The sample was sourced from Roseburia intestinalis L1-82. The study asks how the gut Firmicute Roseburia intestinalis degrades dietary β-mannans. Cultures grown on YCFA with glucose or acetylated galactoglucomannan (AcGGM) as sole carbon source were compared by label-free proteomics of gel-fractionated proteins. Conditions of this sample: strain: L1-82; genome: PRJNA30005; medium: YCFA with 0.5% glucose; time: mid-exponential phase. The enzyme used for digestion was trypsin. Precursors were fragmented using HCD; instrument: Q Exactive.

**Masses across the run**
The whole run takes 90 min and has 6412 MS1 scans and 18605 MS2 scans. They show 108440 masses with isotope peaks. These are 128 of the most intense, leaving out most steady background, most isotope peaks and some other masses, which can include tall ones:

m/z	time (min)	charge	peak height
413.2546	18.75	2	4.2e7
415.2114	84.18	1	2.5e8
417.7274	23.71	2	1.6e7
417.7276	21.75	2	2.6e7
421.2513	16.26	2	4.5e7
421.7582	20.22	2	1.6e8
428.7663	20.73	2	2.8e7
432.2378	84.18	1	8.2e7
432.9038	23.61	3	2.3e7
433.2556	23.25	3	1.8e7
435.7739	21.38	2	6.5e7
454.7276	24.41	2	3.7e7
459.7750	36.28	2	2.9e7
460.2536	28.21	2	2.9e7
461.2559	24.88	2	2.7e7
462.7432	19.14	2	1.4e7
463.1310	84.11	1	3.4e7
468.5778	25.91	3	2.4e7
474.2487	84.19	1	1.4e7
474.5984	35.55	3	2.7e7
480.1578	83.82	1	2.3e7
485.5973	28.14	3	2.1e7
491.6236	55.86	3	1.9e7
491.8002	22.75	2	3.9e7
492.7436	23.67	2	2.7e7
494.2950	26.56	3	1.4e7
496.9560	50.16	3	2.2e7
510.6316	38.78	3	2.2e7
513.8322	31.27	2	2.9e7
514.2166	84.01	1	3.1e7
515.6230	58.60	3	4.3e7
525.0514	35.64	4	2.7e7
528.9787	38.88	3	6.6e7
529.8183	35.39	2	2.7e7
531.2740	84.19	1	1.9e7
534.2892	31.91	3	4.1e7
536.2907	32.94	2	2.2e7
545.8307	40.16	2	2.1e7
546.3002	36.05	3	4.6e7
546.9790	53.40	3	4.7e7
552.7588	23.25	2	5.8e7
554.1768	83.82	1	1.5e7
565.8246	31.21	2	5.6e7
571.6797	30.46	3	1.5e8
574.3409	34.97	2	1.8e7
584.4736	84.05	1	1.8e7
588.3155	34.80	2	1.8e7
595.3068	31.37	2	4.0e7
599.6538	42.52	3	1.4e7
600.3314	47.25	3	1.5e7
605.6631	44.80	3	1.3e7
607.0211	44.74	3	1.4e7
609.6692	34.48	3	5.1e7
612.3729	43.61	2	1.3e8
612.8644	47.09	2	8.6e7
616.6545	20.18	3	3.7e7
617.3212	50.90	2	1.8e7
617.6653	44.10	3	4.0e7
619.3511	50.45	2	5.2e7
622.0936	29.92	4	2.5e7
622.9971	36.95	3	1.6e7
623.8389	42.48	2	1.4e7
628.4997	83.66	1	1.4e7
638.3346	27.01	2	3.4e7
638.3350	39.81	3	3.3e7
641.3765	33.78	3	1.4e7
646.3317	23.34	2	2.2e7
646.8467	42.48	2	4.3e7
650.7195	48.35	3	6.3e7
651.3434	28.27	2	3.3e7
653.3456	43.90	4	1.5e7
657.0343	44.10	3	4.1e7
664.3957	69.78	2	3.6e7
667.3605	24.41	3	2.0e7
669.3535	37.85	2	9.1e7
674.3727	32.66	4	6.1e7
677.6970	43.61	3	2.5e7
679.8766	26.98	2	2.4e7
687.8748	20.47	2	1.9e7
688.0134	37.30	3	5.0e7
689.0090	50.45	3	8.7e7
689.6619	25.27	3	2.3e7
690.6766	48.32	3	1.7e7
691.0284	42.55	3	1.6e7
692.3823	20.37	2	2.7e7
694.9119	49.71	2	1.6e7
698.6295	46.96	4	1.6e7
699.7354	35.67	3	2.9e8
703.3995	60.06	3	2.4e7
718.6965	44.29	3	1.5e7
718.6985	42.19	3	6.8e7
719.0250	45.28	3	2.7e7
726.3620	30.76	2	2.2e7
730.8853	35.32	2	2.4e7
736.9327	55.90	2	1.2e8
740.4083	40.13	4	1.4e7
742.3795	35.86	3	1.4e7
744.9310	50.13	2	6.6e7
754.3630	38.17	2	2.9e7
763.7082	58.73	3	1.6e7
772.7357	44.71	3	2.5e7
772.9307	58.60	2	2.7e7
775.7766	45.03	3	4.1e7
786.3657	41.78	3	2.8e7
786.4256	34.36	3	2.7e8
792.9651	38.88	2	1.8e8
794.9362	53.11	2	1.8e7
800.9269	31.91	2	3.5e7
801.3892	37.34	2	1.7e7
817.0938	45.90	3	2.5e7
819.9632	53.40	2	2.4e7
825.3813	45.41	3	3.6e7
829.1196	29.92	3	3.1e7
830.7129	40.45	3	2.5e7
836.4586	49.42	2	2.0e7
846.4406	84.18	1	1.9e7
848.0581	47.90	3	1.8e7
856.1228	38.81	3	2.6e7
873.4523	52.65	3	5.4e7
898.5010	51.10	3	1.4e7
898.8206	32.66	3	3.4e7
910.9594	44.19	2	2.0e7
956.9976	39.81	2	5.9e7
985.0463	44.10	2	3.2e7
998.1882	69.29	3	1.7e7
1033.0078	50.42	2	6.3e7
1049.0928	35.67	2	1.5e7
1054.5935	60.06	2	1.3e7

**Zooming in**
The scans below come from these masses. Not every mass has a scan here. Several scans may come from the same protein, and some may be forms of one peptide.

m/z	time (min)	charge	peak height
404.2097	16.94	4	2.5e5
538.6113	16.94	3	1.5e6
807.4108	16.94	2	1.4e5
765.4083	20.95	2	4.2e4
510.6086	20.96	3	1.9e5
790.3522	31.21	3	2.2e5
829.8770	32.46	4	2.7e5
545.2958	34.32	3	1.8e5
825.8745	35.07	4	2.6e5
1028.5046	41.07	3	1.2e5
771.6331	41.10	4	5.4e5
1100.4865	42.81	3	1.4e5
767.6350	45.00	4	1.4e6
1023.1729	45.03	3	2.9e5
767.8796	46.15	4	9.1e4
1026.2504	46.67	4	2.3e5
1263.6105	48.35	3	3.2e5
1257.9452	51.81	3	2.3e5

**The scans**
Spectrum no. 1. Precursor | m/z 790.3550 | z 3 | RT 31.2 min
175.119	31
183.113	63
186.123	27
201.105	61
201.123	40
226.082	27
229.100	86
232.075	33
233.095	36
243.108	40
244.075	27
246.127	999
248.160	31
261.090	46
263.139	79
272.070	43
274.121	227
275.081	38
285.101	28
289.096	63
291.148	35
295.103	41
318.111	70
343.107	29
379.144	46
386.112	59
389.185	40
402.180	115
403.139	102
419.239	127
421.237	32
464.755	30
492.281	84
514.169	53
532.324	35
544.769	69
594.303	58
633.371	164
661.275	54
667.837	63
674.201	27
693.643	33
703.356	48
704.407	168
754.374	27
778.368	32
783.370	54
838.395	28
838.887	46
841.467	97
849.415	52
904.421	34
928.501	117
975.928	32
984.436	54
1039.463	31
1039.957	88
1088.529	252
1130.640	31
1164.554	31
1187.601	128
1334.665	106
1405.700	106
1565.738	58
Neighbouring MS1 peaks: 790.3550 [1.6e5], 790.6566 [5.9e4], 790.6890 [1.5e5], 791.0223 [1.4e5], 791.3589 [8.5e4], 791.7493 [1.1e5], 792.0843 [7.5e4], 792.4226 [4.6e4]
Top hit: C[+57.0215]IQC[+57.0215]NQC[+57.0215]AFVC[+57.0215]SHATIRPF
ID confidence: secure
Fragment ions:
y2	263.139
y3	419.239
y4	532.324
y5	633.371
y6	704.407
y7	841.467
y7^2+	421.237
y8	928.501
y8^2+	464.755
y9	1088.529
y9^2+	544.769
y10	1187.601
y10^2+	594.303
y11	1334.665
y11^2+	667.837
y12	1405.700
y12^2+	703.356
y13	1565.738
y13^2+	783.370
y15^2+	904.421
y16^2+	984.436
b2	274.121
b3	402.180
y14-18^2+	838.395
y14-17^2+	838.887
y16-17^2+	975.928
y17-18^2+	1039.463
y17-17^2+	1039.957
a2	246.127
int C[+57.0215]A	232.075
int NQ	243.108
int C[+57.0215]N	275.081
int QC[+57.0215]	289.096
int C[+57.0215]AF	379.144
int QC[+57.0215]N	403.139

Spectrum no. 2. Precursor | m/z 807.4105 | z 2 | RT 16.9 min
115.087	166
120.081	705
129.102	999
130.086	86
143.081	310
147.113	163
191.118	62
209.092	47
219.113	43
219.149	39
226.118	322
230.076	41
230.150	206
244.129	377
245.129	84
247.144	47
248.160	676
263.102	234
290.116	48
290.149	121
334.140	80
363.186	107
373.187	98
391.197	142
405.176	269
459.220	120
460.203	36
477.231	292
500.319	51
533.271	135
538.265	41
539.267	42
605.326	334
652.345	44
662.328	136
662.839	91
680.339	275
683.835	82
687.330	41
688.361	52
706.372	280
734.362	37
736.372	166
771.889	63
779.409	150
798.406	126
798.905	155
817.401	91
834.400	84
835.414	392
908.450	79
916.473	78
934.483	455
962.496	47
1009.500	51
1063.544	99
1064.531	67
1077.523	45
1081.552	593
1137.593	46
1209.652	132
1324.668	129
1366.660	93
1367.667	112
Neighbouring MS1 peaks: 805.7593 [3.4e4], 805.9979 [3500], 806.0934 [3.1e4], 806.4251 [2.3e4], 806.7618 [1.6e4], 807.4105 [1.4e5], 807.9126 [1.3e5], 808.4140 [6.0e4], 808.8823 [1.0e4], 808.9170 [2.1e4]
Top hit: AAFDKFVETKNDTK
ID confidence: secure
Fragment ions:
y1	147.113
y2	248.160
y3	363.186
y4	477.231
y5	605.326
y6	706.372
y7	835.414
y8	934.483
y9	1081.552
y10	1209.652
y11	1324.668
y11^2+	662.839
y12^2+	736.372
y13^2+	771.889
b2	143.081
b3	290.149
b4	405.176
b5	533.271
b6	680.339
b7	779.409
b8	908.450
b9	1009.500
b10	1137.593
b12	1366.660
b12^2+	683.835
b13^2+	734.362
y1-18	129.102
y1-17	130.086
y2-18	230.150
y4-18	459.220
y4-17	460.203
y6-18	688.361
y7-18	817.401
y8-18	916.473
y9-18	1063.544
y9-17	1064.531
b6-18	662.328
a2	115.087
a6	652.345
precursor-18^2+	798.406
precursor-17^2+	798.905
int AF-28	191.118
int AF	219.113
int FV-28	219.149
int ND	230.076
int DK	244.129
int FV	247.144
int FD	263.102
int AFD	334.140
int FDK	391.197
int FDKF	538.265
imm(F)	120.081
b12 isotope	1367.667

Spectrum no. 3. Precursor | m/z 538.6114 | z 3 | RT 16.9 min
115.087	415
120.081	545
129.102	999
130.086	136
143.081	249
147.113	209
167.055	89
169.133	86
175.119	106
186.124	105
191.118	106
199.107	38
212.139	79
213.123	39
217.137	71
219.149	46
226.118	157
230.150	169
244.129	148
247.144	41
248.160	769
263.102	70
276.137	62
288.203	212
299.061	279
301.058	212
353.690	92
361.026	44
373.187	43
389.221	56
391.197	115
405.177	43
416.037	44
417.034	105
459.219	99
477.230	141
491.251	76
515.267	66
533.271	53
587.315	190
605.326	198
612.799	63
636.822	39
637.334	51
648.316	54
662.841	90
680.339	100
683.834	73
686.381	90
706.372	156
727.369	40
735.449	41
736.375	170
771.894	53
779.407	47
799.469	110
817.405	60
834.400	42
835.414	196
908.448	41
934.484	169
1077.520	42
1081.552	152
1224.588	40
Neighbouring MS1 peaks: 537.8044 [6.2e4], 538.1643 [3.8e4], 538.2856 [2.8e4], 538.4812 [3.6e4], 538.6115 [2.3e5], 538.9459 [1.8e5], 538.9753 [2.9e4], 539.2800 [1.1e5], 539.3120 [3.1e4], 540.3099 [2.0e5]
The same neutral mass as scan 2, at another charge and at about the same time. Recurring here: that scan's y5, y6, y7, y8, y9, y11^2+, y12^2+ and y13^2+.
Top hit: AAFDKFVETKNDTK
ID confidence: secure
Fragment ions:
y1	147.113
y2	248.160
y4	477.230
y5	605.326
y6	706.372
y6^2+	353.690
y7	835.414
y8	934.484
y9	1081.552
y11^2+	662.841
y12^2+	736.375
y12^3+	491.251
y13^2+	771.894
b2	143.081
b4	405.177
b5	533.271
b6	680.339
b7	779.407
b8	908.448
b12^2+	683.834
y1-18	129.102
y1-17	130.086
y2-18	230.150
y4-18	459.219
y5-18	587.315
y7-18	817.405
y12-18^2+	727.369
a2	115.087
int FV-28	219.149
int DK	244.129
int FV	247.144
int FD	263.102
int FDK	391.197
imm(F)	120.081

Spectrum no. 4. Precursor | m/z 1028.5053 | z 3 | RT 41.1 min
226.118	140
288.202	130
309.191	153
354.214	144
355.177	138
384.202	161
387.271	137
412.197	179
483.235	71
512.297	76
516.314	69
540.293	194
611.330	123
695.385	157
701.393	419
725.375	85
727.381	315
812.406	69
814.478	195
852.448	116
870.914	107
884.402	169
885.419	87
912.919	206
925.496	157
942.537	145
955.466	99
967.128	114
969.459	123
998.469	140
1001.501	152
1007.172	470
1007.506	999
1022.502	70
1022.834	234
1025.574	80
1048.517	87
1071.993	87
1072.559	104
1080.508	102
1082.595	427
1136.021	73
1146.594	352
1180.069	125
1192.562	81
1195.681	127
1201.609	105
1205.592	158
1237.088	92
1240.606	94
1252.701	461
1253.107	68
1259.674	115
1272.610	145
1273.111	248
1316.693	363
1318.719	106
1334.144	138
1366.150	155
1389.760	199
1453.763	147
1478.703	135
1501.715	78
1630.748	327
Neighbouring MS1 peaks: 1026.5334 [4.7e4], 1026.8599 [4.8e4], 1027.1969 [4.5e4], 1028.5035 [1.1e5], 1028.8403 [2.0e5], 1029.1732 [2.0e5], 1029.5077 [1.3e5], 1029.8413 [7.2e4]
Top hit: KGPAWANSLFEDNAEHGLGM[+15.9949]QIGQEVLR
ID confidence: secure
Fragment ions:
y2	288.202
y3	387.271
y4	516.314
y6	701.393
y7	814.478
y8	942.537
y10	1146.594
y11	1259.674
y12	1316.693
y13	1453.763
y13^2+	727.381
y21^2+	1180.069
y22^2+	1237.088
y23^2+	1272.610
b4	354.214
b5	540.293
b6	611.330
b7	725.375
b8	812.406
b9	925.496
b10	1072.559
b11	1201.609
b14	1501.715
b15	1630.748
b16^2+	884.402
b17^2+	912.919
b18^2+	969.459
y9-64	1025.574
y10-64	1082.595
y11-64	1195.681
y12-64	1252.701
y13-64	1389.760
y13-64^2+	695.385
y23-64^2+	1240.606
a5	512.297
precursor-64^3+	1007.172
precursor-18^3+	1022.502
precursor-17^3+	1022.834
int GPA	226.118
int PAW	355.177
int GPAW	412.197
precursor-64^3+ isotope	1007.506
y23^2+ isotope	1273.111

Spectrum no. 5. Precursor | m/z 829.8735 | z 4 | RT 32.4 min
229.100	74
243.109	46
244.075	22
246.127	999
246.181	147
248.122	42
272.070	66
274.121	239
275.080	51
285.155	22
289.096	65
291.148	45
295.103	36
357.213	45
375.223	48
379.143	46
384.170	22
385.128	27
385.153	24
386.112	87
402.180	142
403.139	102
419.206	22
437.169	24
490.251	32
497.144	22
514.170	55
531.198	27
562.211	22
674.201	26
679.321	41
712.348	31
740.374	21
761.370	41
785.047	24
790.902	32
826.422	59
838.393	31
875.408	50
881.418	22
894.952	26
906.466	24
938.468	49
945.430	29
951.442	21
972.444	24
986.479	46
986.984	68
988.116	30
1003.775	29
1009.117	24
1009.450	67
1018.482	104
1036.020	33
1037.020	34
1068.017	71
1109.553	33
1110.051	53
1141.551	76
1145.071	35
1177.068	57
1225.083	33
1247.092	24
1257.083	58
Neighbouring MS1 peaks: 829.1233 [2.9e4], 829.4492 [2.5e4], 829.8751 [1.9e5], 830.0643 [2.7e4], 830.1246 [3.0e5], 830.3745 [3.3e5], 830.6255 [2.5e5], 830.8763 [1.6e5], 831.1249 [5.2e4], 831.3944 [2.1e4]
Relative to scan 1, this peptide measures about 947.42 Da heavier. Shared peaks include scan 1's b2 and b3. Shifted by that mass, divided by the ion's charge: that scan's y7^2+ to 894.952 (y15^2+ here), y8^2+ to 938.468 (y16^2+ here), y9^2+ to 1018.482 (y17^2+ here), y10^2+ to 1068.017 (y18^2+ here), y11^2+ to 1141.551 (y19^2+ here).
Top hit: C[+57.0215]IQC[+57.0215]NQC[+57.0215]AFVC[+57.0215]SHATIRPFM[+15.9949]LSEDEVK
ID confidence: secure
Fragment ions:
y2	246.181
y3	375.223
y4	490.251
y12^2+	740.374
y13^2+	790.902
y14^2+	826.422
y15^2+	894.952
y16^2+	938.468
y17^2+	1018.482
y17^3+	679.321
y18^2+	1068.017
y18^3+	712.348
y19^2+	1141.551
y19^3+	761.370
y20^2+	1177.068
y20^3+	785.047
y21^2+	1257.083
y21^3+	838.393
y24^3+	972.444
b2	274.121
b3	402.180
b4	562.211
y3-18	357.213
y16-64^2+	906.466
y17-64^2+	986.479
y18-64^2+	1036.020
y19-64^2+	1109.553
y20-64^2+	1145.071
y21-64^2+	1225.083
b3-18	384.170
b3-17	385.153
a2	246.127
int NQ	243.109
int C[+57.0215]N	275.080
int QC[+57.0215]	289.096
int C[+57.0215]AF	379.143
int C[+57.0215]SH	385.128
int QC[+57.0215]N	403.139
int QC[+57.0215]NQ	531.198
y17-64^2+ isotope	986.984
y19-64^2+ isotope	1110.051

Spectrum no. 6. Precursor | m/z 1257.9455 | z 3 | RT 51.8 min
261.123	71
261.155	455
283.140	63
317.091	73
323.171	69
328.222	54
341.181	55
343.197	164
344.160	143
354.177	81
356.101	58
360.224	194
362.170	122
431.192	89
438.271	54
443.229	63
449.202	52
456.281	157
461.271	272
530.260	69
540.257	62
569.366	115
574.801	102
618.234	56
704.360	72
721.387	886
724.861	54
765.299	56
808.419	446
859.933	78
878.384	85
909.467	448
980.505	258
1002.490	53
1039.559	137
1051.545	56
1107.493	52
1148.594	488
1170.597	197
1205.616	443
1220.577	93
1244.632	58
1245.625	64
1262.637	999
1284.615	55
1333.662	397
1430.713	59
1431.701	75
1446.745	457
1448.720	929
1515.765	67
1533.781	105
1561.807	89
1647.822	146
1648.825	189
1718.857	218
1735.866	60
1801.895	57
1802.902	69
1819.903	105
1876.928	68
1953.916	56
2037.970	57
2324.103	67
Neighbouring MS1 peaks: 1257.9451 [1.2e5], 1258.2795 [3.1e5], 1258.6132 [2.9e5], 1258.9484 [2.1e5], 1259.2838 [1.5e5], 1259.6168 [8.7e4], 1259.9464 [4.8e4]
Top hit: LITQLFGEHMYISNATGC[+57.0215]SSIWGGPAATSPYTVNK
ID confidence: secure
Fragment ions:
y2	261.155
y3	360.224
y4	461.271
y6	721.387
y7	808.419
y8	909.467
y9	980.505
y10	1051.545
y11	1148.594
y11^2+	574.801
y12	1205.616
y13	1262.637
y14	1448.720
y14^2+	724.861
y15	1561.807
y16	1648.825
y17	1735.866
b3	328.222
b4	456.281
b5	569.366
b9	1039.559
b10	1170.597
b11	1333.662
b12	1446.745
b13	1533.781
b14	1647.822
b15	1718.857
b15^2+	859.933
b16	1819.903
b17	1876.928
b21	2324.103
y3-17	343.197
y6-17	704.360
y13-18	1244.632
y14-18	1430.713
y14-17	1431.701
b4-18	438.271
b13-18	1515.765
b16-18	1801.895
int PY	261.123
int GGPA	283.140
int PAAT	341.181
int PYT-18	344.160
int PYT	362.170
int TSPY	449.202
y13-18 isotope	1245.625
b16-18 isotope	1802.902

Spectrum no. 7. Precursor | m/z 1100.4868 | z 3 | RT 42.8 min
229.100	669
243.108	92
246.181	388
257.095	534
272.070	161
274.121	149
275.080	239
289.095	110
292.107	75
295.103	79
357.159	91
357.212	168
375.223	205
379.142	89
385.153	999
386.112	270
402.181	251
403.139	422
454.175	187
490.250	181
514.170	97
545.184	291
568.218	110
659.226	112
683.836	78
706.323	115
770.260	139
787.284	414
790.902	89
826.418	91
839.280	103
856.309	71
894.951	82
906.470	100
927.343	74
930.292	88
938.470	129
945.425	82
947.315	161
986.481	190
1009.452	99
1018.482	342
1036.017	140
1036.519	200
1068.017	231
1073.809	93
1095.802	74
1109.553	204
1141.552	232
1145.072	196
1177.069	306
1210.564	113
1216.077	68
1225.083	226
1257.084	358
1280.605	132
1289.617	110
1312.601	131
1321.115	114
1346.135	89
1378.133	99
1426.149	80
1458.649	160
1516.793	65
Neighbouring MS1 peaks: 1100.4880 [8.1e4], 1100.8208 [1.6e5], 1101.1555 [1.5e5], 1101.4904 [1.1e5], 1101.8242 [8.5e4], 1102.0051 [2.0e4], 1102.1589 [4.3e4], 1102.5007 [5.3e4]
Against scan 5, this peptide measures about 17.03 Da lighter. Shared peaks include scan 5's y14^2+, y15^2+, y16^2+, y17^2+, y18^2+, y19^2+, y20^2+ and y21^2+. Shifted by that mass: scan 5's b2 to 257.095, b3 to 385.153, b4 to 545.184.
Top hit: C[+39.9949]IQC[+57.0215]NQC[+57.0215]AFVC[+57.0215]SHATIRPFM[+15.9949]LSEDEVK
ID confidence: favoured
Fragment ions:
y2	246.181
y3	375.223
y4	490.250
y6	706.323
y10	1210.564
y11^2+	683.836
y13^2+	790.902
y14^2+	826.418
y15^2+	894.951
y16^2+	938.470
y17^2+	1018.482
y18^2+	1068.017
y19^2+	1141.552
y20^2+	1177.069
y21^2+	1257.084
y22^2+	1321.115
y23^2+	1378.133
b2	257.095
b3	385.153
b4	545.184
b5	659.226
b6	787.284
b7	947.315
y3-18	357.212
y13-64	1516.793
y16-64^2+	906.470
y17-64^2+	986.481
y18-64^2+	1036.017
y19-64^2+	1109.553
y20-64^2+	1145.072
y21-64^2+	1225.083
y22-17^2+	1312.601
y23-64^2+	1346.135
b6-17	770.260
b7-17	930.292
a2	229.100
a3	357.159
int NQ	243.108
int C[+57.0215]N	275.080
int QC[+57.0215]	289.095
int C[+57.0215]AF	379.142
int IQC[+57.0215]	402.181
int QC[+57.0215]N	403.139
y18-64^2+ isotope	1036.519

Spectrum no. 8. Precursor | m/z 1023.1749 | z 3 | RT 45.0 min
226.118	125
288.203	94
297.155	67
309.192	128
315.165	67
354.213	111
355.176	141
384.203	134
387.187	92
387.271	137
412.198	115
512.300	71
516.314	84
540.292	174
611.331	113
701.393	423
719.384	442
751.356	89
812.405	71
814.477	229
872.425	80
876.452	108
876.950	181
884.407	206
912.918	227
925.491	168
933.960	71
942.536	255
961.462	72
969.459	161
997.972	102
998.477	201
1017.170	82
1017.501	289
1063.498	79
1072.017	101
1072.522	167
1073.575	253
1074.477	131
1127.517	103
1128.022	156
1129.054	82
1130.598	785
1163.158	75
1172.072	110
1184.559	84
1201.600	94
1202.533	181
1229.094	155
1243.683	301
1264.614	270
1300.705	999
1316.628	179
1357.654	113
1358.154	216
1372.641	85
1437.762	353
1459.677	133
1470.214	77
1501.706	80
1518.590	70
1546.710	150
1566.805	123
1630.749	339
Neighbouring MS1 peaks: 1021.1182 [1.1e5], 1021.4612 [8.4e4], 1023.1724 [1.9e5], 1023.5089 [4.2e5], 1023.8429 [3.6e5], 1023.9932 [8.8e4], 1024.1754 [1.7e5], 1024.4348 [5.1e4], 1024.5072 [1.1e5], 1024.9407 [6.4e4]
Relative to scan 4, the neutral mass is about 15.99 Da lighter. Shared peaks include that scan's b17^2+, b18^2+, y2, y3, y4, y6, y7 and y8. Moved by the same mass, divided by the ion's charge: that scan's y10 to 1130.598, y11 to 1243.683, y12 to 1300.705, y13 to 1437.762, y13^2+ to 719.384.
Top hit: KGPAWANSLFEDNAEHGLGMQIGQEVLR
ID confidence: secure
Fragment ions:
y2	288.203
y3	387.271
y4	516.314
y6	701.393
y7	814.477
y8	942.536
y9	1073.575
y10	1130.598
y11	1243.683
y12	1300.705
y13	1437.762
y13^2+	719.384
y14	1566.805
y16^2+	876.452
y17^2+	933.960
y18^2+	998.477
y19^2+	1072.017
y21^2+	1172.072
y22^2+	1229.094
y23^2+	1264.614
y24^2+	1357.654
y26^3+	961.462
y27^2+	1470.214
b4	354.213
b5	540.292
b6	611.331
b8	812.405
b9	925.491
b11	1201.600
b12	1316.628
b14	1501.706
b14^2+	751.356
b15	1630.749
b16^2+	884.407
b17^2+	912.918
b18^2+	969.459
b19^2+	997.972
b20^2+	1063.498
b21^2+	1127.517
a5	512.300
precursor-18^3+	1017.170
precursor-17^3+	1017.501
int GPA	226.118
int NSL-18	297.155
int NSL	315.165
int PAW	355.176
int GPAW	412.198
y16^2+ isotope	876.950
y19^2+ isotope	1072.522
b21^2+ isotope	1128.022
y24^2+ isotope	1358.154
Probably mixed in: GITDLSSAVQSDSYASAFAR/2 at m/z 1023.49, with b4 387.187, y8 872.425, y13 1372.641, y14 1459.677, y15 1546.710

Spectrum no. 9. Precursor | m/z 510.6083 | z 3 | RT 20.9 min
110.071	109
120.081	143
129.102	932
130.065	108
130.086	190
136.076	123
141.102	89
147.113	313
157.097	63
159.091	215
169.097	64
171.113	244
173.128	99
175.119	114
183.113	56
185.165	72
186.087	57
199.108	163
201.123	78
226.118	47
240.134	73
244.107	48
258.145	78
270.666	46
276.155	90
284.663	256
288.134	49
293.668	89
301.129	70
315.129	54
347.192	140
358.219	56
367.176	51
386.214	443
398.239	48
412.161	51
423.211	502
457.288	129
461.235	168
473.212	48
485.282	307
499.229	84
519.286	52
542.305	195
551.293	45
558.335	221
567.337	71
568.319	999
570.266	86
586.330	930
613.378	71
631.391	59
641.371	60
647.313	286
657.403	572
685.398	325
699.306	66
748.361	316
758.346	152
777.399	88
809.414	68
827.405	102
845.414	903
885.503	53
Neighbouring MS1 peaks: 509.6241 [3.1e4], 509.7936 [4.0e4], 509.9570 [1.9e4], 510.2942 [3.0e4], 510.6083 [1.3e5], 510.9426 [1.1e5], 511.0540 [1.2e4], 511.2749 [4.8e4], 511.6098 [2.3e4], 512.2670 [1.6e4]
Top hit: RGTAVTVPTWNAEK
ID confidence: secure
Fragment ions:
y1	147.113
y2	276.155
y3	347.192
y4	461.235
y5	647.313
y6	748.361
y7	845.414
y7^2+	423.211
b4	386.214
b5	485.282
b6	586.330
b6^2+	293.668
b7	685.398
y1-18	129.102
y1-17	130.086
y2-18	258.145
y7-18	827.405
b6-18	568.319
b6-18^2+	284.663
a4	358.219
a5	457.288
a6	558.335
a7	657.403
int AV	171.113
int VT-28	173.128
int VT-18	183.113
int NA	186.087
int PT	199.108
int VT	201.123
int TW	288.134
int WN	301.129
int NAE	315.129
int TWNA	473.212
int PTWN	499.229
int PTWNA	570.266
int PTWNAE	699.306
imm(W)	159.091

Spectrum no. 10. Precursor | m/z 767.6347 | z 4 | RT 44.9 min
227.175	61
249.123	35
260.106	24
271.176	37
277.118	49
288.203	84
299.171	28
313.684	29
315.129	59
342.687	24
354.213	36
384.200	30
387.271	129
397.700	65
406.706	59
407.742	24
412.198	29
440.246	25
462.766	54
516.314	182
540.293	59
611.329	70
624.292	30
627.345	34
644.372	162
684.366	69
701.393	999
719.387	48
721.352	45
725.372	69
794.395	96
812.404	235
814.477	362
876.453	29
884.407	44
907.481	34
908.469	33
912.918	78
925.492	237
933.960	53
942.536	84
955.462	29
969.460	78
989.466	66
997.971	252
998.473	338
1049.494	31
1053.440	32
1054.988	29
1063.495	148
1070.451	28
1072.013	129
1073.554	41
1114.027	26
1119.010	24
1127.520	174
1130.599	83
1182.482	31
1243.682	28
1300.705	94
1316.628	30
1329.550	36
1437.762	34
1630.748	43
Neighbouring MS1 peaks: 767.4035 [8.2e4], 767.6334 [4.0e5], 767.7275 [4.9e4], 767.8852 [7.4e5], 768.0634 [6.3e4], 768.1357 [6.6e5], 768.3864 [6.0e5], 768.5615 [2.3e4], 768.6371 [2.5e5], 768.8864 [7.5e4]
Same neutral mass as scan 8, at another charge and at about the same time. Shared peaks include that scan's y11, y12, y13, y13^2+, y16^2+, y17^2+, y18^2+ and y19^2+.
Top hit: KGPAWANSLFEDNAEHGLGMQIGQEVLR
ID confidence: secure
Fragment ions:
y2	288.203
y3	387.271
y4	516.314
y5	644.372
y6	701.393
y7	814.477
y7^2+	407.742
y8	942.536
y10	1130.599
y11	1243.682
y12	1300.705
y13	1437.762
y13^2+	719.387
y16^2+	876.453
y17^2+	933.960
y18^2+	998.473
y19^2+	1072.013
y26^4+	721.352
b4	354.213
b5	540.293
b6	611.329
b7	725.372
b8	812.404
b8^2+	406.706
b9	925.492
b12	1316.628
b15	1630.748
b16^2+	884.407
b17^2+	912.918
b18^2+	969.460
b19^2+	997.971
b20^2+	1063.495
b21^2+	1127.520
y2-17	271.176
y5-17	627.345
y5-18^2+	313.684
y6-17	684.366
y6-17^2+	342.687
y8-18^2+	462.766
b8-18	794.395
b8-18^2+	397.700
b9-18	907.481
b9-17	908.469
b19-17^2+	989.466
b21-17^2+	1119.010
int FE-28	249.123
int MQ	260.106
int FE	277.118
int QIG	299.171
int NAE	315.129
int GPAW	412.198

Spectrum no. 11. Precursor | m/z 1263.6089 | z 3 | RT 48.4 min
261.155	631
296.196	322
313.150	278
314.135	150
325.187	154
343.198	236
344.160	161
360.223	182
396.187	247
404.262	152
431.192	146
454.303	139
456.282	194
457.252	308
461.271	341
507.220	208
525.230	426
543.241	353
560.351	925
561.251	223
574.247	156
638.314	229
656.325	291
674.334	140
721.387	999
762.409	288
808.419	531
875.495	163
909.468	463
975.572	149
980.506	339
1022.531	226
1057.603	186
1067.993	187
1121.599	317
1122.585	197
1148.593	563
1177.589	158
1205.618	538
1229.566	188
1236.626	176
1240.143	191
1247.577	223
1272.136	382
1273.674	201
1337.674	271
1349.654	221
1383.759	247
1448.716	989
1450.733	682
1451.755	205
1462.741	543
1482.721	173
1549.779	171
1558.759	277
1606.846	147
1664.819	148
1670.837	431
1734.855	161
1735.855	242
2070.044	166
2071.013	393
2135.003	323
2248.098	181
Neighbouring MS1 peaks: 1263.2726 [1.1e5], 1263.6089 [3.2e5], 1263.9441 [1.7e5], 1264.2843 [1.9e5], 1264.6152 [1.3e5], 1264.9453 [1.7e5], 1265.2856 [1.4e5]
Top hit: LITQLFGEHM[+15.9949]YISNATGC[+57.0215]SSIWGGPAATSPYTVNK picked at isotope +1
ID confidence: favoured
Alternative assignments: LITQLFGEHM[+15.9949]YISN[+0.9840]ATGC[+57.0215]SSIWGGPAATSPYTVNK, outside chance
The 1 Da shift has two readings: isotope or deamidation.
Fragment ions, assuming the first:
y2	261.155
y3	360.223
y4	461.271
y6	721.387
y7	808.419
y8	909.468
y9	980.506
y11	1148.593
y12	1205.618
y14	1448.716
y17	1735.855
b4	456.282
b11	1349.654
b12	1462.741
b13	1549.779
b15	1734.855
y3-17	343.198
b9-17	1022.531
int HM[+15.9949]YI	561.251

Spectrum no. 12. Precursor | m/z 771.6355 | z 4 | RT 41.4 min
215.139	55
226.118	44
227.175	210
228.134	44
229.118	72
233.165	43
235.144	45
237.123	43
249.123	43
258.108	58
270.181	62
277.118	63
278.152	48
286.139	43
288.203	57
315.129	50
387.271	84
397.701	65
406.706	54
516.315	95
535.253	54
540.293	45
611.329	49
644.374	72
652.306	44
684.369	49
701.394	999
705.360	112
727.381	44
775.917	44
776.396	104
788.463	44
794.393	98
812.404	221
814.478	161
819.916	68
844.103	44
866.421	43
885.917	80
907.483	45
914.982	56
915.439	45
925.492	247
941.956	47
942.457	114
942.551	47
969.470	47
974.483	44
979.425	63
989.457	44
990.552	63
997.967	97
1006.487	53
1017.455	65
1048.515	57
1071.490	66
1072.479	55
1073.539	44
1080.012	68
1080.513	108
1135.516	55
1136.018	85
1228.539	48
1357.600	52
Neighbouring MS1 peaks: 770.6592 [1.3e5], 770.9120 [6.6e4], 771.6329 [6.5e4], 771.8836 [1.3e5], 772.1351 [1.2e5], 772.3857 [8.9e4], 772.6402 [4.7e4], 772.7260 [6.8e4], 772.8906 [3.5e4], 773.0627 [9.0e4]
Same neutral mass as scan 4, in a different charge state and at about the same time. The peaks in common include that scan's b9, b18^2+, y2, y3, y4, y6, y7 and y13^2+.
Top hit: KGPAWANSLFEDNAEHGLGM[+15.9949]QIGQEVLR
ID confidence: secure
Fragment ions:
y2	288.203
y3	387.271
y4	516.315
y5	644.374
y6	701.394
y7	814.478
y13^2+	727.381
y17^2+	941.956
y18^2+	1006.487
y19^2+	1080.012
b5	540.293
b6	611.329
b8	812.404
b8^2+	406.706
b9	925.492
b18^2+	969.470
b19^2+	997.967
b20^2+	1071.490
b21^2+	1135.516
y6-17	684.369
y18-64^2+	974.483
b8-18	794.393
b8-18^2+	397.701
b9-18	907.483
b19-17^2+	989.457
int GPA	226.118
int GLG	228.134
int EV	229.118
int FE-28	249.123
int QE	258.108
int FE	277.118
int NAE	315.129
y19^2+ isotope	1080.513
b21^2+ isotope	1136.018

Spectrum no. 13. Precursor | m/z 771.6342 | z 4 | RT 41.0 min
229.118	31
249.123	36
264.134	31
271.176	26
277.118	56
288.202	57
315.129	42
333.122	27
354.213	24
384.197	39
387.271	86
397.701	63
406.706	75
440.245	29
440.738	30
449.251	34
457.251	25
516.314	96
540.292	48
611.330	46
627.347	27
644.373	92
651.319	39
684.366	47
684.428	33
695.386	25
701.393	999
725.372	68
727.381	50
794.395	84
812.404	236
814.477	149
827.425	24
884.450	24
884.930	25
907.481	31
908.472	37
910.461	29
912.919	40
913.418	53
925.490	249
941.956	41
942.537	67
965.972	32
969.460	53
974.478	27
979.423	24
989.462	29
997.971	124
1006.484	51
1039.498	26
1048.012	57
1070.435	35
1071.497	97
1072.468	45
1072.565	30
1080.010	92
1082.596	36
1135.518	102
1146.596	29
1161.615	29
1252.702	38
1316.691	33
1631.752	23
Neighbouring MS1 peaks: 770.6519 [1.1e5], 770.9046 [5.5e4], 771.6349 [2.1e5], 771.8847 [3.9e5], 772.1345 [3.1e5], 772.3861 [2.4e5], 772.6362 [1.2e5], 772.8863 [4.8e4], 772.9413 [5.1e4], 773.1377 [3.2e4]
The same precursor as scan 12 and at about the same time. The peaks in common include that scan's y4, y5, y6, y7, y13^2+, y17^2+, y18^2+ and y19^2+.
Top hit: KGPAWANSLFEDNAEHGLGM[+15.9949]QIGQEVLR
ID confidence: secure
Fragment ions:
y2	288.202
y3	387.271
y4	516.314
y5	644.373
y6	701.393
y7	814.477
y8	942.537
y10	1146.596
y12	1316.691
y13^2+	727.381
y15^2+	827.425
y16^2+	884.450
y17^2+	941.956
y18^2+	1006.484
y19^2+	1080.010
b4	354.213
b5	540.292
b6	611.330
b7	725.372
b8	812.404
b8^2+	406.706
b9	925.490
b10	1072.565
b17^2+	912.919
b18^2+	969.460
b19^2+	997.971
b20^2+	1071.497
b21^2+	1135.518
y2-17	271.176
y5-17	627.347
y6-17	684.366
y10-64	1082.596
y12-64	1252.702
y13-64^2+	695.386
y18-64^2+	974.478
y19-64^2+	1048.012
b8-18	794.395
b8-18^2+	397.701
b9-18	907.481
b19-17^2+	989.462
int EV	229.118
int FE-28	249.123
int FE	277.118
int NAE	315.129
int GM[+15.9949]Q	333.122
b17^2+ isotope	913.418

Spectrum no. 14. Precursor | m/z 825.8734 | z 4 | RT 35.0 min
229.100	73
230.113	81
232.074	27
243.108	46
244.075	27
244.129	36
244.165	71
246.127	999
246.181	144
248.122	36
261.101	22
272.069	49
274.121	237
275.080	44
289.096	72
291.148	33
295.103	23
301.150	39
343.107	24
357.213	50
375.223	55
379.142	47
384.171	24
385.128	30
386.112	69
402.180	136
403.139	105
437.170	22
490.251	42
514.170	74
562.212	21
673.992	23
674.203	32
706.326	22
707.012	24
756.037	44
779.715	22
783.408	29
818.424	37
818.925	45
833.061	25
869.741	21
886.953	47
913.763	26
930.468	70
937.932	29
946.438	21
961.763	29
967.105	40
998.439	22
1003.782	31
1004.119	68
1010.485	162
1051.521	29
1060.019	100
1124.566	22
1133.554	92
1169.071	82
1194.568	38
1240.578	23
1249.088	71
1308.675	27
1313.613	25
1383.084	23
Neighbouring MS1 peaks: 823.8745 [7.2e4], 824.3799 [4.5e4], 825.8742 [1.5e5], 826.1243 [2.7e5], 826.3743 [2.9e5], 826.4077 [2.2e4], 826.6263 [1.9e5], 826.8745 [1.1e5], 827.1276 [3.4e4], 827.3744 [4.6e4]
Relative to scan 5, the neutral mass is about 16.00 Da lighter. Recurring here: that scan's b2, b3, b4, y2, y3 and y4. Moved by the same mass, divided by the ion's charge: scan 5's y14^2+ to 818.424, y15^2+ to 886.953, y16^2+ to 930.468, y17^2+ to 1010.485, y17^3+ to 673.992.
Top hit: C[+57.0215]IQC[+57.0215]NQC[+57.0215]AFVC[+57.0215]SHATIRPFMLSEDEVK
ID confidence: secure
Fragment ions:
y2	246.181
y3	375.223
y4	490.251
y6	706.326
y10	1194.568
y14^2+	818.424
y15^2+	886.953
y16^2+	930.468
y17^2+	1010.485
y17^3+	673.992
y18^2+	1060.019
y18^3+	707.012
y19^2+	1133.554
y19^3+	756.037
y20^2+	1169.071
y20^3+	779.715
y21^2+	1249.088
y21^3+	833.061
y23^3+	913.763
y24^3+	967.105
b2	274.121
b3	402.180
b4	562.212
y3-18	357.213
y21-17^2+	1240.578
b3-18	384.171
a2	246.127
int C[+57.0215]A	232.074
int NQ	243.108
int QC[+57.0215]-28	261.101
int C[+57.0215]N	275.080
int QC[+57.0215]	289.096
int C[+57.0215]AF	379.142
int C[+57.0215]SH	385.128
int QC[+57.0215]N	403.139
y14^2+ isotope	818.925

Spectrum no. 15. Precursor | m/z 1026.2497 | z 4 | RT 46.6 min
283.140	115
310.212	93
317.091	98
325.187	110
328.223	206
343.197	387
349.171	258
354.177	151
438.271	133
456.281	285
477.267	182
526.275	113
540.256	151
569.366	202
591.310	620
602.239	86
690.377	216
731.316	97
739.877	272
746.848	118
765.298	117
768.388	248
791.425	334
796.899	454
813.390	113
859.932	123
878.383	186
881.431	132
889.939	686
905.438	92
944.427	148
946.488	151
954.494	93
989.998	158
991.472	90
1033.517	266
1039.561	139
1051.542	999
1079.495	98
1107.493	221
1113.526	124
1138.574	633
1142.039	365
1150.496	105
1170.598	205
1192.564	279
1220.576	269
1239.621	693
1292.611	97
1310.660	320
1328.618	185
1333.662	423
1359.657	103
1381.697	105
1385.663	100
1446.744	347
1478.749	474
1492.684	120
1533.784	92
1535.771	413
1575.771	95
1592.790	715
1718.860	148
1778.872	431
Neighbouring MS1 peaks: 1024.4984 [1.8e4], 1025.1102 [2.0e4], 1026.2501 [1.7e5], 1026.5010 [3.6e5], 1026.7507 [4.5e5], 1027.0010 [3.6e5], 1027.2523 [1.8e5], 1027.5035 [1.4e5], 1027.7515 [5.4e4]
Relative to scan 6, the neutral mass is about 330.16 Da heavier. The peaks in common include that scan's b5, b9, b10, b11, b12, b13, b15 and b15^2+. Shifted by that mass: that scan's y2 to 591.310 (y5 here), y3 to 690.377 (y6 here), y4 to 791.425 (y7 here), y6 to 1051.542 (y9 here), y7 to 1138.574 (y10 here).
Top hit: LITQLFGEHMYISNATGC[+57.0215]SSIWGGPAATSPYTVNKDSK
ID confidence: secure
Fragment ions:
y3	349.171
y4	477.267
y5	591.310
y6	690.377
y7	791.425
y8	954.494
y9	1051.542
y9^2+	526.275
y10	1138.574
y11	1239.621
y12	1310.660
y13	1381.697
y14	1478.749
y14^2+	739.877
y15	1535.771
y15^2+	768.388
y16	1592.790
y16^2+	796.899
y17	1778.872
y17^2+	889.939
y18^2+	946.488
y19^2+	989.998
y20^2+	1033.517
y21^2+	1113.526
y22^2+	1142.039
y23^2+	1192.564
y26^2+	1328.618
y36^3+	1292.611
b3	328.223
b4	456.281
b5	569.366
b9	1039.561
b10	1170.598
b11	1333.662
b12	1446.744
b13	1533.784
b15	1718.860
b15^2+	859.932
y16-17	1575.771
y17-17^2+	881.431
b3-18	310.212
b4-18	438.271
int GGPA	283.140
int ITQ-18	325.187
int ITQ	343.197

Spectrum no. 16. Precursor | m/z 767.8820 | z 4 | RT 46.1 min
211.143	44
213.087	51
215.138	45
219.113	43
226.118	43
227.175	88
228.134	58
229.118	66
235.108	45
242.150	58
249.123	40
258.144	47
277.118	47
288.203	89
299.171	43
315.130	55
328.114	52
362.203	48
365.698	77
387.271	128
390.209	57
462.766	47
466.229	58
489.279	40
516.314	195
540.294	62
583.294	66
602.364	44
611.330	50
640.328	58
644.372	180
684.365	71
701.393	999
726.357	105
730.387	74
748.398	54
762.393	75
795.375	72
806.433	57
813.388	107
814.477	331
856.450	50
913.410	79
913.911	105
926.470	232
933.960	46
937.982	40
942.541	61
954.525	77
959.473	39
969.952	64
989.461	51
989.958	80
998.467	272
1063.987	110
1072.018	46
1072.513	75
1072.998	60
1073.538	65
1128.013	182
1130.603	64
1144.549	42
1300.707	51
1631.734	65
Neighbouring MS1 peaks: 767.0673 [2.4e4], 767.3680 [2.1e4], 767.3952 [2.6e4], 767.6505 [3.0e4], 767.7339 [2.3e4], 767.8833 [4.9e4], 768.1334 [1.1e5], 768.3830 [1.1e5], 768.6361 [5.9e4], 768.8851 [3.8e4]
Relative to scan 10, the neutral mass is about 0.99 Da heavier. The peaks in common include scan 10's y5, y6, y7, y8, y10, y12, y17^2+ and y19^2+. Shifted by that mass, divided by the ion's charge: that scan's b7 to 726.357, b8 to 813.388, b9 to 926.470, b15 to 1631.734, b17^2+ to 913.410.
Top hit: KGPAWAN[+0.9840]SLFEDNAEHGLGMQIGQEVLR
ID confidence: secure
Fragment ions:
y2	288.203
y3	387.271
y4	516.314
y5	644.372
y6	701.393
y7	814.477
y8	942.541
y10	1130.603
y12	1300.707
y17^2+	933.960
y19^2+	1072.018
b5	540.294
b6	611.330
b7	726.357
b8	813.388
b9	926.470
b10	1073.538
b15	1631.734
b17^2+	913.410
b18^2+	969.952
b19^2+	998.467
b20^2+	1063.987
b21^2+	1128.013
y6-17	684.365
y8-18^2+	462.766
b8-18	795.375
b19-18^2+	989.461
b19-17^2+	989.958
int GPA	226.118
int GLG	228.134
int EV	229.118
int QI	242.150
int FE-28	249.123
int FE	277.118
int QIG	299.171
int NAE	315.130
b17^2+ isotope	913.911
y19^2+ isotope	1072.513

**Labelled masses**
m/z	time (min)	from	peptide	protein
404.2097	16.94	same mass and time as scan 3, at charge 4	AAFDKFVETKNDTK	nifJ
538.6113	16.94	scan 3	AAFDKFVETKNDTK	nifJ
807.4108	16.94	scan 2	AAFDKFVETKNDTK	nifJ
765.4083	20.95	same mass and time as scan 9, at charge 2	RGTAVTVPTWNAEK	nifJ
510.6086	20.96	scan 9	RGTAVTVPTWNAEK	nifJ
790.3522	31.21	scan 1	C[+57.0215]IQC[+57.0215]NQC[+57.0215]AFVC[+57.0215]SHATIRPF	nifJ
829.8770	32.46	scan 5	C[+57.0215]IQC[+57.0215]NQC[+57.0215]AFVC[+57.0215]SHATIRPFM[+15.9949]LSEDEVK	nifJ
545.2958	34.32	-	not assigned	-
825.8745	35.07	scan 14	C[+57.0215]IQC[+57.0215]NQC[+57.0215]AFVC[+57.0215]SHATIRPFMLSEDEVK	nifJ
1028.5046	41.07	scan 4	KGPAWANSLFEDNAEHGLGM[+15.9949]QIGQEVLR	nifJ
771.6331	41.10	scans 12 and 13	KGPAWANSLFEDNAEHGLGM[+15.9949]QIGQEVLR	nifJ
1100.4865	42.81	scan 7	C[+39.9949]IQC[+57.0215]NQC[+57.0215]AFVC[+57.0215]SHATIRPFM[+15.9949]LSEDEVK (uncertain)	nifJ, if the peptide is right
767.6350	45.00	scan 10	KGPAWANSLFEDNAEHGLGMQIGQEVLR	nifJ
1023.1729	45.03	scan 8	KGPAWANSLFEDNAEHGLGMQIGQEVLR	nifJ
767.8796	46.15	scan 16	KGPAWAN[+0.9840]SLFEDNAEHGLGMQIGQEVLR	nifJ
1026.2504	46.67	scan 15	LITQLFGEHMYISNATGC[+57.0215]SSIWGGPAATSPYTVNKDSK	nifJ
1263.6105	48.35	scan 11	LITQLFGEHM[+15.9949]YISNATGC[+57.0215]SSIWGGPAATSPYTVNK picked at isotope +1 (uncertain)	nifJ
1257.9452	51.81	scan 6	LITQLFGEHMYISNATGC[+57.0215]SSIWGGPAATSPYTVNK	nifJ

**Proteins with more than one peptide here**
- Scans 1, 2, 3, 4, 5, 6, 8, 9, 10, 11, 12, 13, 14, 15 and 16: 7 peptides of Pyruvate:ferredoxin oxidoreductase (nifJ, C7GD83). These scans cover residues 683-723, 828-893 and 915-928 of its 1181 residues. Scan 7 may belong here too.